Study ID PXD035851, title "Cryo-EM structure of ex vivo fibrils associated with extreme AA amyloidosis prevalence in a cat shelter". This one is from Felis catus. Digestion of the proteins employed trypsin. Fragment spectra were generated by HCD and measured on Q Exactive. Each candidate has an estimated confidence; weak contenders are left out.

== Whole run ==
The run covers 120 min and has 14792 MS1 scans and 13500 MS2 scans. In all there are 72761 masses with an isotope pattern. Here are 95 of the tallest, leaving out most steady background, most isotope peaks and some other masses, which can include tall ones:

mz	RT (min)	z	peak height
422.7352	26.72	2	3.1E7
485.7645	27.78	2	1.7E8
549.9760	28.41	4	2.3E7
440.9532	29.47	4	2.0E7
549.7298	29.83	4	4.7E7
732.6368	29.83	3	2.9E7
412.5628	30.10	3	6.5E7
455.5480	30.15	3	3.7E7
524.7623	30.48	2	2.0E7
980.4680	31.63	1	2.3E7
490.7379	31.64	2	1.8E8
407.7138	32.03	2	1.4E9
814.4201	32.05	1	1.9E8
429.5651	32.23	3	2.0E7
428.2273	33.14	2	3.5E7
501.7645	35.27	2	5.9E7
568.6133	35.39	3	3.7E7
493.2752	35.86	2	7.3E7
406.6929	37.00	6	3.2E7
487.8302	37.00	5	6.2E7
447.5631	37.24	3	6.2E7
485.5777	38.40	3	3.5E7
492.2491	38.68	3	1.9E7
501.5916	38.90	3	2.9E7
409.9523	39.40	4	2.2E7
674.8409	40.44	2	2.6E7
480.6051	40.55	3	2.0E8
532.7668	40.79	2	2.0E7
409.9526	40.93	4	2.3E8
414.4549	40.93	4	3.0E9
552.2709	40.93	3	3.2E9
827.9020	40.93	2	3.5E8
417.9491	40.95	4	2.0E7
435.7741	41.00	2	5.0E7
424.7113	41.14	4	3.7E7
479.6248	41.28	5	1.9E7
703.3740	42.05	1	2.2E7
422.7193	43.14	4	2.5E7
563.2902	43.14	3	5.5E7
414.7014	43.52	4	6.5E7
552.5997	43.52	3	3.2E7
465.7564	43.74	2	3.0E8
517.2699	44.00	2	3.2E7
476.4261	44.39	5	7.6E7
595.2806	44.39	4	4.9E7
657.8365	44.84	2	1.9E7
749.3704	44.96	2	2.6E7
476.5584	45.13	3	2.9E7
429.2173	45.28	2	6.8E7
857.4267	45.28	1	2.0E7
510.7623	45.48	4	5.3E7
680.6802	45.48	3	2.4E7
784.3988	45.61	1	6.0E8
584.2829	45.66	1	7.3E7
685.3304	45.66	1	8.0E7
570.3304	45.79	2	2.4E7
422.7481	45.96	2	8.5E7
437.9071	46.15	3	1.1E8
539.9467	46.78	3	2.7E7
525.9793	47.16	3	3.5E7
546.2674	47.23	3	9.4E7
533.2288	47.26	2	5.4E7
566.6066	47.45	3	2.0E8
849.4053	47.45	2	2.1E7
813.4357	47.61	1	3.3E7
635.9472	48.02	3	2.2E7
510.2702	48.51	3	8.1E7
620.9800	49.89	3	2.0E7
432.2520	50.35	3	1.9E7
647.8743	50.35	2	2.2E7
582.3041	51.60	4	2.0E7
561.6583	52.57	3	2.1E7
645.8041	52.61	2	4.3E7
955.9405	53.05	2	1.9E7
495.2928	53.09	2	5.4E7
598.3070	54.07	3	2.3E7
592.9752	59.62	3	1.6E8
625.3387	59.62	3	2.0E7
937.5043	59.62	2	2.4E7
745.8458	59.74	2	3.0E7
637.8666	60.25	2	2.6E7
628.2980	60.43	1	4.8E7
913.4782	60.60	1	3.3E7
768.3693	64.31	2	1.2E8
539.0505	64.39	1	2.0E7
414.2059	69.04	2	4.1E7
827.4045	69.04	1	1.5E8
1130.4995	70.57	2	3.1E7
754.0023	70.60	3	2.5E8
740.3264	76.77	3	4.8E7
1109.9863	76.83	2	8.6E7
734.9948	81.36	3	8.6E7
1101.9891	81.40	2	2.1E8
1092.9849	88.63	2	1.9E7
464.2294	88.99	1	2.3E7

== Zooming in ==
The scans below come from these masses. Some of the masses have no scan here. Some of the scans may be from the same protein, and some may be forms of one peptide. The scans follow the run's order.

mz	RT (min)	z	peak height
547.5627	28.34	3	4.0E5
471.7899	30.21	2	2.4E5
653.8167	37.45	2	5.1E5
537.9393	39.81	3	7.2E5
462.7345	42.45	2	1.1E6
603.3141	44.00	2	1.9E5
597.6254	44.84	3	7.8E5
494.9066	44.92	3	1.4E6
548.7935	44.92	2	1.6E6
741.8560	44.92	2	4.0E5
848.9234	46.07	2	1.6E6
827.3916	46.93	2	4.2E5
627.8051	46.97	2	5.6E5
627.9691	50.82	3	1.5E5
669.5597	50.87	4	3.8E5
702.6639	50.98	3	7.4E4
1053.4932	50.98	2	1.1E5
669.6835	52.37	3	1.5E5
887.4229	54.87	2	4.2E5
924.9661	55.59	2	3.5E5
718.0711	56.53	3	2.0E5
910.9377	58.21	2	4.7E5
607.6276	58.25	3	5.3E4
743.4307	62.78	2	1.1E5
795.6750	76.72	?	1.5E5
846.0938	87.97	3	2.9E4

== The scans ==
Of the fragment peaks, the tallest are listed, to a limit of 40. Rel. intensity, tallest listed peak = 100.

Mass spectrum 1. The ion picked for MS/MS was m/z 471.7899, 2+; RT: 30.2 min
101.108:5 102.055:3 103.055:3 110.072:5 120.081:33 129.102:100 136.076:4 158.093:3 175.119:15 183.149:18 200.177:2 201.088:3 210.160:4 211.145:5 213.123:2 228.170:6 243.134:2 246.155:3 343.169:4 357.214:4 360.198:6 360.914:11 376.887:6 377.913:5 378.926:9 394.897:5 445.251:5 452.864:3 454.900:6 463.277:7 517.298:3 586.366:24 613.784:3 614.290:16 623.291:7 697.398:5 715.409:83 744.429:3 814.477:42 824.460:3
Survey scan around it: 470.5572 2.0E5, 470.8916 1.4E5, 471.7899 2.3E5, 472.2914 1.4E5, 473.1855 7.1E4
Peak annotations:
y1: 175.119
y2: 246.155
y3: 360.198
y5: 586.366
y6: 715.409
y7: 814.477
b2: 228.170
b3: 357.214
y1-NH3: 158.093
y3-NH3: 343.169
y6-H2O: 697.398
b2-H2O: 210.160
b2-NH3: 211.145
a1: 101.108
a2: 200.177
precursor-NH3(2+): 463.277
EI internal: 243.134
imm(E): 102.055
Putative peptide: KVEIINAR - near certain

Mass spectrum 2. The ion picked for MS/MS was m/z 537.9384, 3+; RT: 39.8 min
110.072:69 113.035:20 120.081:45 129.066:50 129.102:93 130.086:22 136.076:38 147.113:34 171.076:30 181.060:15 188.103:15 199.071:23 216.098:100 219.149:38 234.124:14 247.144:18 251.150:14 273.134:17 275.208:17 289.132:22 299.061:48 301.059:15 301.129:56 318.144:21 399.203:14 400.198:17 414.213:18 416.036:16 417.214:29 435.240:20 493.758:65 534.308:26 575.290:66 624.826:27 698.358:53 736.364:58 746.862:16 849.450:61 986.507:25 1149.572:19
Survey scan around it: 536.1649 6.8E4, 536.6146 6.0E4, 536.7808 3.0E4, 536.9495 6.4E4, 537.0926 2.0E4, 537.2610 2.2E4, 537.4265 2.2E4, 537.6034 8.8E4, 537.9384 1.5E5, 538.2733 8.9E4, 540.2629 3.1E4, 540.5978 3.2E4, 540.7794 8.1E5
Peak annotations:
y1: 147.113
y2: 275.208
y3: 435.240
y4: 534.308
y6: 736.364
y7: 849.450
y8: 986.507
y8(2+): 493.758
y9: 1149.572
y9(2+): 575.290
y10(2+): 624.826
y11(2+): 698.358
b2: 216.098
y1-H2O: 129.102
y1-NH3: 130.086
y12-NH3(2+): 746.862
b2-NH3: 199.071
a2: 188.103
FV-CO internal: 219.149
FV internal: 247.144
HL internal: 251.150
YH-CO internal: 273.134
C[+57.0215]K internal: 289.132
YH internal: 301.129
VYH internal: 400.198
YHL internal: 414.213
imm(H): 110.072
imm(F): 120.081
imm(Y): 136.076
Putative peptide: TNFVYHLSDVC[+57.0215]KK with an M+1 precursor - near certain

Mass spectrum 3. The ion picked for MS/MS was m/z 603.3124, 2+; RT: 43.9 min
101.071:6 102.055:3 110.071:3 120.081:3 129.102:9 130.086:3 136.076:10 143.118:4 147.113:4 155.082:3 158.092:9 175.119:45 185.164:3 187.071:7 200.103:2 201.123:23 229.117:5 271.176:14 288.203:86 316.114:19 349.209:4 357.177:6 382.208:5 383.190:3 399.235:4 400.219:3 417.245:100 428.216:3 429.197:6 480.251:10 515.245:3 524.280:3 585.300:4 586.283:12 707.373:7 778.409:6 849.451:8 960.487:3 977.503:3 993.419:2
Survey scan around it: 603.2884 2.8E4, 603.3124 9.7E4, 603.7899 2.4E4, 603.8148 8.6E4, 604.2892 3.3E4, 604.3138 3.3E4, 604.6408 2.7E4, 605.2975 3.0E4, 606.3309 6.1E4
Peak annotations:
y1: 147.113
y3: 349.209
y4: 480.251
y7: 707.373
y8: 778.409
y9: 849.451
y10: 977.503
b2: 229.117
b3: 357.177
b4: 428.216
y1-H2O: 129.102
y1-NH3: 130.086
y10-NH3: 960.487
a2: 201.123
a4: 400.219
imm(Q): 101.071
Putative peptide: DIQAAGGIMTTK - near certain

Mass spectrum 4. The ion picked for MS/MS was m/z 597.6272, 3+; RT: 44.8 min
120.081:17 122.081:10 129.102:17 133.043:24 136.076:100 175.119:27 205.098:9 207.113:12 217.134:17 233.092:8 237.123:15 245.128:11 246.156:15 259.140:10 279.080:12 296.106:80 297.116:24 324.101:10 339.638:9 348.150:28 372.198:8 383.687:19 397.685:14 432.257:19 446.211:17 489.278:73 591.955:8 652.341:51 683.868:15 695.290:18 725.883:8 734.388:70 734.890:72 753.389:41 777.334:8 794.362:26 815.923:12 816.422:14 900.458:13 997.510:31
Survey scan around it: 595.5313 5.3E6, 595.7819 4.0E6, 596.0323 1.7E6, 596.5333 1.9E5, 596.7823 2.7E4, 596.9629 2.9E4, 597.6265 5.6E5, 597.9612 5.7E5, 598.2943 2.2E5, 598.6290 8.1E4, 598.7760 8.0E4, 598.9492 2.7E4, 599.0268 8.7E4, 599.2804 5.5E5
Peak annotations:
y1: 175.119
y4: 432.257
y5: 489.278
y6: 652.341
y7: 753.389
y8: 900.458
y9: 997.510
y12(2+): 683.868
y13(2+): 734.388
y14(2+): 815.923
b2: 324.101
b5: 695.290
b5(2+): 348.150
b6: 794.362
b6(2+): 397.685
b7(2+): 446.211
y2-NH3: 259.140
y13-NH3(2+): 725.883
b5-NH3(2+): 339.638
b6-NH3: 777.334
a1: 133.043
a2: 296.106
precursor-NH3(3+): 591.955
PF-CO internal: 217.134
PF internal: 245.128
TNR internal: 372.198
imm(F): 120.081
imm(Y): 136.076
y13(2+)+i: 734.890
y14(2+)+i: 816.422
Putative peptide: C[+57.0215]YTNRVPFTYGGVTR - near certain

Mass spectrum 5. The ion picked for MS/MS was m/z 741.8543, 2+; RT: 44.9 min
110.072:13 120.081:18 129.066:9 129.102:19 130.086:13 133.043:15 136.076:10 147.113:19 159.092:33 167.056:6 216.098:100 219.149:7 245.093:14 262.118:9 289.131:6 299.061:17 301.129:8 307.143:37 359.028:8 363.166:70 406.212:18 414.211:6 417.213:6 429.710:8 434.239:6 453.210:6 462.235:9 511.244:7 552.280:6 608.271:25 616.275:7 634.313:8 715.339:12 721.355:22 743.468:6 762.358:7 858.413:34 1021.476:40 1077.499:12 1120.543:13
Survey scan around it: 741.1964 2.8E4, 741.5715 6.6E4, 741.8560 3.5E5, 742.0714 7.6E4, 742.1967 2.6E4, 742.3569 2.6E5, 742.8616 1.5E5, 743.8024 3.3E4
Peak annotations:
y1: 147.113
y2: 307.143
y3: 406.212
y5: 608.271
y6: 721.355
y7: 858.413
y7(2+): 429.710
y8: 1021.476
y8(2+): 511.244
y9: 1120.543
y10(2+): 634.313
b2: 216.098
b3: 363.166
b4: 462.235
b6: 762.358
b9: 1077.499
y1-H2O: 129.102
y1-NH3: 130.086
y2-H2O: 289.131
a4: 434.239
NF internal: 262.118
YH internal: 301.129
YHL internal: 414.211
HLSD internal: 453.210
imm(H): 110.072
imm(F): 120.081
imm(C(cam)): 133.043
imm(Y): 136.076
Putative peptide: TNFVYHLSDVC[+57.0215]K - near certain

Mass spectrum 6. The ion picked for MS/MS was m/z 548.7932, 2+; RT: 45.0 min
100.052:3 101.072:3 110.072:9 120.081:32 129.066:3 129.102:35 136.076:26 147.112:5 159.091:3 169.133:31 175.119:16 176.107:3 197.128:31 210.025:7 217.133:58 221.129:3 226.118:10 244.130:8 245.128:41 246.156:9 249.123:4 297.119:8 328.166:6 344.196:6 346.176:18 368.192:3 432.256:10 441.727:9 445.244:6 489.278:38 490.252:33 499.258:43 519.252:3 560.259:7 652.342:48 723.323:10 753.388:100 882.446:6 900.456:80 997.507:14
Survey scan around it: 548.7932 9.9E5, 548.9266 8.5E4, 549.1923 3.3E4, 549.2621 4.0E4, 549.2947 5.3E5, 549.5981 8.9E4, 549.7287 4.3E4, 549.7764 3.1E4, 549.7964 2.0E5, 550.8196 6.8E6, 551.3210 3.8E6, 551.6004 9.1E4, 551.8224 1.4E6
Relative to scan 4, this peptide measures about 694.29 Da lighter. Shared peaks include scan 4's y1, y4, y5, y6, y7, y8 and y9.
Peak annotations:
y1: 175.119
y4: 432.256
y5: 489.278
y6: 652.342
y7: 753.388
y8: 900.456
y9: 997.507
y9(2+): 499.258
b2: 197.128
b3: 344.196
b4: 445.244
y7-H2O(2+): 368.192
y8-H2O: 882.446
y8-H2O(2+): 441.727
y9-H2O(2+): 490.252
a2: 169.133
PF-CO internal: 217.133
FT-CO internal: 221.129
PF internal: 245.128
FT internal: 249.123
PFT-H2O internal: 328.166
PFT internal: 346.176
imm(F): 120.081
imm(Y): 136.076
Putative peptide: VPFTYGGVTR - near certain

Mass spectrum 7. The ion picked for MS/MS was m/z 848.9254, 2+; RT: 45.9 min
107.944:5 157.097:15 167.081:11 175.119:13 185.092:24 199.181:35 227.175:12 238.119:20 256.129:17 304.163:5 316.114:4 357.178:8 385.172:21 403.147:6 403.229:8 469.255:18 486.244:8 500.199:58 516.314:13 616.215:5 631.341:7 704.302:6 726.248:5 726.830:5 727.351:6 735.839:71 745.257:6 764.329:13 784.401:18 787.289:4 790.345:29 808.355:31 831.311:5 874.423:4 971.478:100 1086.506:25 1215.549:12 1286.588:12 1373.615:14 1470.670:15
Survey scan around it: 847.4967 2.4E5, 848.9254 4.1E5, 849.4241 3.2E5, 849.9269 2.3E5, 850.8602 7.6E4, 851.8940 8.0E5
Peak annotations:
y1: 175.119
y2: 304.163
y3: 403.229
y4: 516.314
y5: 631.341
y7: 874.423
y8: 971.478
y8(2+): 486.244
y9: 1086.506
y10: 1215.549
y11: 1286.588
y12: 1373.615
y13: 1470.670
y13(2+): 735.839
b2: 227.175
y13-H2O(2+): 726.830
a2: 199.181
PS-CO internal: 157.097
PS-H2O internal: 167.081
PS internal: 185.092
PSA-H2O internal: 238.119
PSA internal: 256.129
AED internal: 316.114
PSAE internal: 385.172
SAED internal: 403.147
PSAED internal: 500.199
Putative peptide: IIPSAEDPNEDIVER - near certain

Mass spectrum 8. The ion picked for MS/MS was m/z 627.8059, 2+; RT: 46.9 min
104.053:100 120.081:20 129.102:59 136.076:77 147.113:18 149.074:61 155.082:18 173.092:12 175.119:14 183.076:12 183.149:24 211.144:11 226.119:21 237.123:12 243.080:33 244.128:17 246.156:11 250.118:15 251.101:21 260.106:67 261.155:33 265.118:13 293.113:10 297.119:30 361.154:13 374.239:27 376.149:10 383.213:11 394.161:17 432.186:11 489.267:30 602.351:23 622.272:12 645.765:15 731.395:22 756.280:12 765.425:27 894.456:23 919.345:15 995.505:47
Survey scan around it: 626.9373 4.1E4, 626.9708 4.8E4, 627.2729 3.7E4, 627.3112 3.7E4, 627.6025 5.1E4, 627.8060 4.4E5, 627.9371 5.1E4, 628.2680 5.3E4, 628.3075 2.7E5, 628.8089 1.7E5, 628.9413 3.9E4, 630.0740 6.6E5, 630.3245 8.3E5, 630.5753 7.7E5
Peak annotations:
y1: 147.113
y2: 261.155
y3: 374.239
y4: 489.267
y5: 602.351
y6: 731.395
y7: 894.456
y8: 995.505
b2: 260.106
b3: 361.154
y1-H2O: 129.102
y2-NH3: 244.128
b2-NH3: 243.080
TY-CO internal: 237.123
TY internal: 265.118
YE internal: 293.113
TYE-H2O internal: 376.149
TYE internal: 394.161
imm(M): 104.053
imm(Y): 136.076
Putative peptide: MQTYEIDLNK - near certain

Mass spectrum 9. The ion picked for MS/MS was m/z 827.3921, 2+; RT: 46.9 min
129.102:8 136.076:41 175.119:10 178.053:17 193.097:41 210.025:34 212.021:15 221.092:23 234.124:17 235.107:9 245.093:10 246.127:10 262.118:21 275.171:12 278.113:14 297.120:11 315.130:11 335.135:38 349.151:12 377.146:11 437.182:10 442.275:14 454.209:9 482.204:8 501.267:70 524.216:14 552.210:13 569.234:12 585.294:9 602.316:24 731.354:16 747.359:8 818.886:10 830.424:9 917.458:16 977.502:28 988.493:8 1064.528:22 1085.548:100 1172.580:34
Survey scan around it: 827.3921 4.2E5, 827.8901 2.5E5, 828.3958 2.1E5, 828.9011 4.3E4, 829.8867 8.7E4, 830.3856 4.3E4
Peak annotations:
y2: 275.171
y4: 501.267
y5: 602.316
y6: 731.354
y7: 830.424
y8: 917.458
y9: 988.493
y10: 1085.548
y11: 1172.580
b2: 221.092
b3: 335.135
b4: 482.204
b5: 569.234
y1-H2O: 129.102
y5-NH3: 585.294
b5-NH3: 552.210
a2: 193.097
a4: 454.209
precursor-NH3(2+): 818.886
NF-CO internal: 234.124
FS internal: 235.107
NF internal: 262.118
YN internal: 278.113
NFS internal: 349.151
imm(Y): 136.076
Putative peptide: GYNFSPASVETPEQK - near certain

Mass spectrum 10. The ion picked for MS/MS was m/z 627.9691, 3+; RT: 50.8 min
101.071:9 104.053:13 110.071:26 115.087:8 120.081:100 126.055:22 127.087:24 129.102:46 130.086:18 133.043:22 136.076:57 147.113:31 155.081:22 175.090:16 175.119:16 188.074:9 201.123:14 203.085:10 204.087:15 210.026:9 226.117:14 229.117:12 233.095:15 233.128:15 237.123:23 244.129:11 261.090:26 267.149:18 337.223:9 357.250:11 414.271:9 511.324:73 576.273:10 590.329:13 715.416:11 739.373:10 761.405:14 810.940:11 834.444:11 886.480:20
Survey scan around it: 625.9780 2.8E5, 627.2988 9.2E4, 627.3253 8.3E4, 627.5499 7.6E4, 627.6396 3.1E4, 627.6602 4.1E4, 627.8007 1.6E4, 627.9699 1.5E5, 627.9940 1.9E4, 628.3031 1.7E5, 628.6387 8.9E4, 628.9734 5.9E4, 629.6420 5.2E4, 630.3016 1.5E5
Peak annotations:
y1: 147.113
y3: 357.250
y4: 414.271
y5: 511.324
y7: 715.416
y9: 886.480
b2: 244.129
b5: 576.273
y1-H2O: 129.102
y1-NH3: 130.086
b2-H2O: 226.117
GP-CO internal: 127.087
GP internal: 155.081
imm(Q): 101.071
imm(F): 120.081
imm(C(cam)): 133.043
imm(Y): 136.076
Putative peptide: DKQFGPYC[+57.0215]GNGFPGPLK - near certain

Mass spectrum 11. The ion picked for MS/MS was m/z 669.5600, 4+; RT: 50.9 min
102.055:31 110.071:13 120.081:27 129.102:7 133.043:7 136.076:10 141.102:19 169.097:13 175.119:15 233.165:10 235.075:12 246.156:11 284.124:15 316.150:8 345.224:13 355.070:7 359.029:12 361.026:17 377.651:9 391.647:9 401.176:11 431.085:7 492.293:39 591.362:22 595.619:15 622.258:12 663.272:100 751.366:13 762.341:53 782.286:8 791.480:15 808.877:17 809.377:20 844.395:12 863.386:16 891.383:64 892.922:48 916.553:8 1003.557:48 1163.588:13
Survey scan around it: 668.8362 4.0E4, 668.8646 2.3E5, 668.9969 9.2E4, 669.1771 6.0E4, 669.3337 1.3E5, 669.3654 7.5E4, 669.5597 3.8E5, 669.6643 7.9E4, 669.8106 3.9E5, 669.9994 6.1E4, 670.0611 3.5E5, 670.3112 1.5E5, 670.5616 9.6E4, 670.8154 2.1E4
Peak annotations:
y1: 175.119
y2: 246.156
y3: 345.224
y4: 492.293
y5: 591.362
y7: 791.480
y9: 1003.557
y10: 1163.588
y14(2+): 751.366
y15(2+): 808.877
y16(2+): 844.395
y17(2+): 892.922
y17(3+): 595.619
b3: 401.176
b5: 663.272
b6: 762.341
b7: 891.383
a7: 863.386
PA-CO internal: 141.102
PA internal: 169.097
PAD internal: 284.124
DSL internal: 316.150
imm(E): 102.055
imm(H): 110.071
imm(F): 120.081
imm(C(cam)): 133.043
y15(2+)+i: 809.377
Putative peptide: REDFDVEPADSGGHC[+57.0215]PDSLVFVAR - near certain

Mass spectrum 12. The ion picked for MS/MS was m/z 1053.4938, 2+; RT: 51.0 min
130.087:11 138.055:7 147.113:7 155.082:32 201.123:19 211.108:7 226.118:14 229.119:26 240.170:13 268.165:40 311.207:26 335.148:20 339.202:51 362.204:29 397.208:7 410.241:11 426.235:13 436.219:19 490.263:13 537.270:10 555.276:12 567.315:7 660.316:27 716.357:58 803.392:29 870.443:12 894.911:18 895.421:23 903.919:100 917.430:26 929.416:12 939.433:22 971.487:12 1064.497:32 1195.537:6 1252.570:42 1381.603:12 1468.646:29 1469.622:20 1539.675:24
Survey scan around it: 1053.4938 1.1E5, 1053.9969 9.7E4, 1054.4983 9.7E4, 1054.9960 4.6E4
Peak annotations:
y1: 147.113
y3: 362.204
y4: 490.263
y6: 716.357
y7: 803.392
y8: 917.430
y9: 1064.497
y10: 1195.537
y11: 1252.570
y12: 1381.603
y13: 1468.646
y14: 1539.675
y17(2+): 903.919
y18(2+): 939.433
b2: 229.119
b4: 397.208
b6: 567.315
y1-NH3: 130.087
y17-H2O(2+): 894.911
b2-H2O: 211.108
b5-H2O: 436.219
a2: 201.123
PG internal: 155.082
APG internal: 226.118
VAP internal: 268.165
APGL internal: 339.202
PGLAS internal: 426.235
PGLASE internal: 555.276
y17-H2O(2+)+i: 895.421
Putative peptide: EVAPGLASEGMFNSPEQSQK - near certain

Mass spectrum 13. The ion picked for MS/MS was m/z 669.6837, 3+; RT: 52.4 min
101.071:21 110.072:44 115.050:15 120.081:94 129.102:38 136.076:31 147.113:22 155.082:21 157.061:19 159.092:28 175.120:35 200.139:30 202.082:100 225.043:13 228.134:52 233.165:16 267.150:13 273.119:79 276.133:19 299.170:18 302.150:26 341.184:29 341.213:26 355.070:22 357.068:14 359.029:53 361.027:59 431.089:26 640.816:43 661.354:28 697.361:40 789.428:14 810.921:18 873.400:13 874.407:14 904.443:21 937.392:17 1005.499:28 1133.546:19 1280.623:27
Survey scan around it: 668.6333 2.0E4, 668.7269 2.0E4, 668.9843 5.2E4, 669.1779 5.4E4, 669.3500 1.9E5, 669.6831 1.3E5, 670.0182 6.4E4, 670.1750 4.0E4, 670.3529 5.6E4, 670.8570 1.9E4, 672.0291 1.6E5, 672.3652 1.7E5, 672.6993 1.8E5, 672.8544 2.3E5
Peak annotations:
y1: 175.120
y5: 661.354
y6: 789.428
y7: 904.443
y8: 1005.499
y9: 1133.546
y10: 1280.623
y10(2+): 640.816
y11(2+): 697.361
y13(2+): 810.921
b2: 202.082
b3: 273.119
LN-CO internal: 200.139
LN internal: 228.134
FQ internal: 276.133
NAL internal: 299.170
imm(Q): 101.071
imm(F): 120.081
Putative peptide: SNALNIIFQTDQTEQKR with an M+1 precursor - near certain

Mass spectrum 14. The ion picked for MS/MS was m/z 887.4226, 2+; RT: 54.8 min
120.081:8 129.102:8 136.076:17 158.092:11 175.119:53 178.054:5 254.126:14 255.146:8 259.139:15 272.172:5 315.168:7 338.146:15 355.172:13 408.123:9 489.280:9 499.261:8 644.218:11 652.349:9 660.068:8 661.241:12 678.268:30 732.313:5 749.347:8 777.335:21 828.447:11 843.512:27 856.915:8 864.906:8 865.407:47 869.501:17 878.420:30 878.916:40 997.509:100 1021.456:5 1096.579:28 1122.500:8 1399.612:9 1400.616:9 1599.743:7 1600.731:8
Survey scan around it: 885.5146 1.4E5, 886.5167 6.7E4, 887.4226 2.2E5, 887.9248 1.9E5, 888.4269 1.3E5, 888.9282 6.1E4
Relative to scan 4, the neutral mass is about 17.03 Da lighter. The peaks in common include that scan's y1, y5, y6 and y9. Moved by the same mass: that scan's b5 to 678.268, b6 to 777.335.
Peak annotations:
y1: 175.119
y5: 489.280
y6: 652.349
y9: 997.509
y9(2+): 499.261
y10: 1096.579
b3: 408.123
b5: 678.268
b6: 777.335
b8: 1021.456
b9: 1122.500
b12: 1399.612
b14: 1599.743
y1-NH3: 158.092
y2-NH3: 259.139
b5-NH3: 661.241
precursor-H2O(2+): 878.420
precursor-NH3(2+): 878.916
GGVT internal: 315.168
imm(F): 120.081
imm(Y): 136.076
b12+i: 1400.616
Putative peptide: C[+39.9949]YTNRVPFTYGGVTR - likely

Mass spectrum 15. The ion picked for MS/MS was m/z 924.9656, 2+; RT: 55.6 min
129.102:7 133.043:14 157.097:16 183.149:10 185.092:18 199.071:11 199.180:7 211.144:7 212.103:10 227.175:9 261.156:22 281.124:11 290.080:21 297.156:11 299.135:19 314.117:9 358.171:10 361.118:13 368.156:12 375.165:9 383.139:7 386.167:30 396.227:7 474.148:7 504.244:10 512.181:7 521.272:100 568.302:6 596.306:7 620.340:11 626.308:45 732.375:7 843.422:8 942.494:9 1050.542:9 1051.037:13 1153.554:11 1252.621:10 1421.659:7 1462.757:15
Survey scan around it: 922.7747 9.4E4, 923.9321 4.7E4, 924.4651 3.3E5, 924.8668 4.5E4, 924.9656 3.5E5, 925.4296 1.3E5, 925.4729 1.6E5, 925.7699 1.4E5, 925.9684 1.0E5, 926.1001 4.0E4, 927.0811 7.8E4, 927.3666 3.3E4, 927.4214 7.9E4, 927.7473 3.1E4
Peak annotations:
y2: 261.156
y4: 521.272
y5: 620.340
y9: 1153.554
y10: 1252.621
y12: 1462.757
b2: 185.092
b3: 299.135
b4: 386.167
b6: 596.306
y1-H2O: 129.102
y4-NH3: 504.244
b3-H2O: 281.124
b4-H2O: 368.156
a2: 157.097
a4: 358.171
PI-CO internal: 183.149
PI internal: 211.144
PN internal: 212.103
PYN internal: 375.165
PIVEE internal: 568.302
Putative peptide: SPNSPIVEEFQVPYNK with an M+1 precursor - near certain

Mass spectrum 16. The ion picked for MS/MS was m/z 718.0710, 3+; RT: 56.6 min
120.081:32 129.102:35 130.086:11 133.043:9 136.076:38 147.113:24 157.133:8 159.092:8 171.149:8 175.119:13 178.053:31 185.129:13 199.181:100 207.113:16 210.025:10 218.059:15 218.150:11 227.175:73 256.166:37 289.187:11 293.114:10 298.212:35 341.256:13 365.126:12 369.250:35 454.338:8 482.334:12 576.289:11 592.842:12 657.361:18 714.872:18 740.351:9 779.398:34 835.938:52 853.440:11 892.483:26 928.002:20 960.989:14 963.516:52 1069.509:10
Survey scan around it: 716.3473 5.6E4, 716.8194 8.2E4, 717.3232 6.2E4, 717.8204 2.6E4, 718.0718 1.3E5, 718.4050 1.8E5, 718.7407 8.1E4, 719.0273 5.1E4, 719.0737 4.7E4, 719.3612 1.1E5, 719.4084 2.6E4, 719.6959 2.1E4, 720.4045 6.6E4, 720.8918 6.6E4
Peak annotations:
y1: 147.113
y2: 218.150
y3: 289.187
y12(2+): 592.842
y13(2+): 657.361
y14(2+): 714.872
y15(2+): 779.398
y16(2+): 835.938
y17(2+): 892.483
y18(2+): 928.002
y19(2+): 963.516
b2: 227.175
b3: 298.212
b4: 369.250
b5: 482.334
y1-H2O: 129.102
y1-NH3: 130.086
a2: 199.181
a4: 341.256
a5: 454.338
LA-CO internal: 157.133
LA internal: 185.129
LAA internal: 256.166
Putative peptide: LLAALLEDEGSSGRPLLQAAK - near certain

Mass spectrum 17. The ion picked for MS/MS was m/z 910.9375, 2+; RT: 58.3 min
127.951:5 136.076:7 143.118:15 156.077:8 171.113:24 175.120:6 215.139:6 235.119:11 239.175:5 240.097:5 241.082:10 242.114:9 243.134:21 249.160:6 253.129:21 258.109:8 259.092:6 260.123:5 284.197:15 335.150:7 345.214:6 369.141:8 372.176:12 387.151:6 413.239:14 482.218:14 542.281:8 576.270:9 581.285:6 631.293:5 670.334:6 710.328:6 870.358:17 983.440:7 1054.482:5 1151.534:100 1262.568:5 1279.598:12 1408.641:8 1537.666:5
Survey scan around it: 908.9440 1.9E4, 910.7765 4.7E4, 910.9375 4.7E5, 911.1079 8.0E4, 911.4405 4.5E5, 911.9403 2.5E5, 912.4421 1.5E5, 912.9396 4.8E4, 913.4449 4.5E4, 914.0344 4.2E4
Peak annotations:
y1: 175.120
y2: 335.150
y3: 482.218
y4: 581.285
y5: 710.328
y6: 870.358
y7: 983.440
y8: 1054.482
y9: 1151.534
y9(2+): 576.270
y10: 1279.598
y11: 1408.641
y12: 1537.666
b2: 171.113
b3: 284.197
b4: 413.239
b5: 542.281
b6: 670.334
y10-NH3: 1262.568
y10-H2O(2+): 631.293
a2: 143.118
IE-CO internal: 215.139
EQ-H2O internal: 240.097
EE-H2O internal: 241.082
IE internal: 243.134
EQ internal: 258.109
EE internal: 259.092
EEQ-H2O internal: 369.141
IEE internal: 372.176
EEQ internal: 387.151
Putative peptide: AVIEEQPALC[+57.0215]EVFC[+57.0215]R - near certain

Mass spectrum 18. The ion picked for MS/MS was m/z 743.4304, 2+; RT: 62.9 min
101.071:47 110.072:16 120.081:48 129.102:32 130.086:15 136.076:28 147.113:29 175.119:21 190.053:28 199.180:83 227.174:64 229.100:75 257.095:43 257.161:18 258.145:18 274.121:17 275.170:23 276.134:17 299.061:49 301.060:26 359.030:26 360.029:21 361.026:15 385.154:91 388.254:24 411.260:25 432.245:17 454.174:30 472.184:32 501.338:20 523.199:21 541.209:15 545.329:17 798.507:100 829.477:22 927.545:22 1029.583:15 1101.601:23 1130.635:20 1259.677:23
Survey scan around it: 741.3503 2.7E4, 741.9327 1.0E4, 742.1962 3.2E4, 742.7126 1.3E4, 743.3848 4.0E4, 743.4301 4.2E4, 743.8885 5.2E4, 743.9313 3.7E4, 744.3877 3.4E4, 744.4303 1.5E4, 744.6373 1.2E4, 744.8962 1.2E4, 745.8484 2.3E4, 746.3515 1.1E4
Peak annotations:
y1: 147.113
y4: 432.245
y5: 545.329
y8: 829.477
y10: 1029.583
y11: 1130.635
y12: 1259.677
b2: 227.174
y1-H2O: 129.102
y1-NH3: 130.086
a2: 199.180
Putative peptide: LLETSINGILADVK - near certain

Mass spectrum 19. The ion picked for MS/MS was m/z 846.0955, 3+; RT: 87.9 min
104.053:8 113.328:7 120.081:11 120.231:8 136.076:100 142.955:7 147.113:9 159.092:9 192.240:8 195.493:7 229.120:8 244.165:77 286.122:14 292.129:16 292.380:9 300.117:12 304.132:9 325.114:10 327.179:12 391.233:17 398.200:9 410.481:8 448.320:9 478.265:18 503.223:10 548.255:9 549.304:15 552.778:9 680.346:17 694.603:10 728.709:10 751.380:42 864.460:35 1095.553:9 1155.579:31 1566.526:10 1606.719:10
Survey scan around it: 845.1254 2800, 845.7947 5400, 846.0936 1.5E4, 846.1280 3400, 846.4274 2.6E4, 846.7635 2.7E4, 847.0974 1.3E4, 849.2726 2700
Peak annotations:
y1: 147.113
y2: 244.165
y3: 391.233
y4: 478.265
y5: 549.304
y6: 680.346
y7: 751.380
y8: 864.460
y10: 1155.579
b3: 304.132
b5: 548.255
b3-H2O: 286.122
YQ internal: 292.129
imm(M): 104.053
imm(F): 120.081
imm(Y): 136.076
Putative peptide: ATMMLTVGGTAYAIYQLAMASFPK - very likely

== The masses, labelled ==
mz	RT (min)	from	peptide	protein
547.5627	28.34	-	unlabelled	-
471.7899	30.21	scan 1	KVEIINAR	GGT1
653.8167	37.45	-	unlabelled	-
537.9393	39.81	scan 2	TNFVYHLSDVC[+57.0215]KK with an M+1 precursor	AK6
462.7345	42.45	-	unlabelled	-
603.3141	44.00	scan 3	DIQAAGGIMTTK	GGT1
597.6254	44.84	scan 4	C[+57.0215]YTNRVPFTYGGVTR	AK6
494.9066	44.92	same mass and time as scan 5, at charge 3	TNFVYHLSDVC[+57.0215]K	AK6
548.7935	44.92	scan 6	VPFTYGGVTR	AK6
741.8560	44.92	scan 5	TNFVYHLSDVC[+57.0215]K	AK6
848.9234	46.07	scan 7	IIPSAEDPNEDIVER	AK6
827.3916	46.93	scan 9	GYNFSPASVETPEQK	GGT1
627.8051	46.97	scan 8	MQTYEIDLNK	SDHB
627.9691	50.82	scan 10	DKQFGPYC[+57.0215]GNGFPGPLK	C1S
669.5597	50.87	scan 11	REDFDVEPADSGGHC[+57.0215]PDSLVFVAR	C1S
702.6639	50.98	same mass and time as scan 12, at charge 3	EVAPGLASEGMFNSPEQSQK	GGT1
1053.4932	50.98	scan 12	EVAPGLASEGMFNSPEQSQK	GGT1
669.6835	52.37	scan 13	SNALNIIFQTDQTEQKR with an M+1 precursor	C1S
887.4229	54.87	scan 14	C[+39.9949]YTNRVPFTYGGVTR (uncertain)	AK6, if the peptide is right
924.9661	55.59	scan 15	SPNSPIVEEFQVPYNK with an M+1 precursor	C1S
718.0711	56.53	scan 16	LLAALLEDEGSSGRPLLQAAK	TLN1
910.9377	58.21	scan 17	AVIEEQPALC[+57.0215]EVFC[+57.0215]R	GGT1
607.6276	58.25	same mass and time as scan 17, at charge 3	AVIEEQPALC[+57.0215]EVFC[+57.0215]R	GGT1
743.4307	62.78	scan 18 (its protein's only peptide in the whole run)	LLETSINGILADVK	LAMC2 (rests on one peptide)
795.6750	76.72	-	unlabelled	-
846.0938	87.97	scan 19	ATMMLTVGGTAYAIYQLAMASFPK	Cytochrome c oxidase subunit 7A2, mitochondrial (A0ABI7XI52)

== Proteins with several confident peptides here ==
- Scans 1, 3, 9, 12 and 17: 5 peptides of Glutathione hydrolase (GGT1, A0ABI7Z0N0). These scans cover residues 99-126, 182-196, 239-250 and 294-308 of its 568 residues.
- Scans 2, 4, 5, 6 and 7: 5 peptides of Joining chain of multimeric IgA and IgM (AK6, A0ABI7X8W1). These scans cover residues 114-128, 151-163 and 199-213 of its 227 residues. Scan 14 may belong here too.
- Scans 10, 11, 13 and 15: 4 peptides of Complement C1s (C1S, A0ABI7YR20). These scans cover residues 96-111, 226-266 and 271-287 of its 695 residues.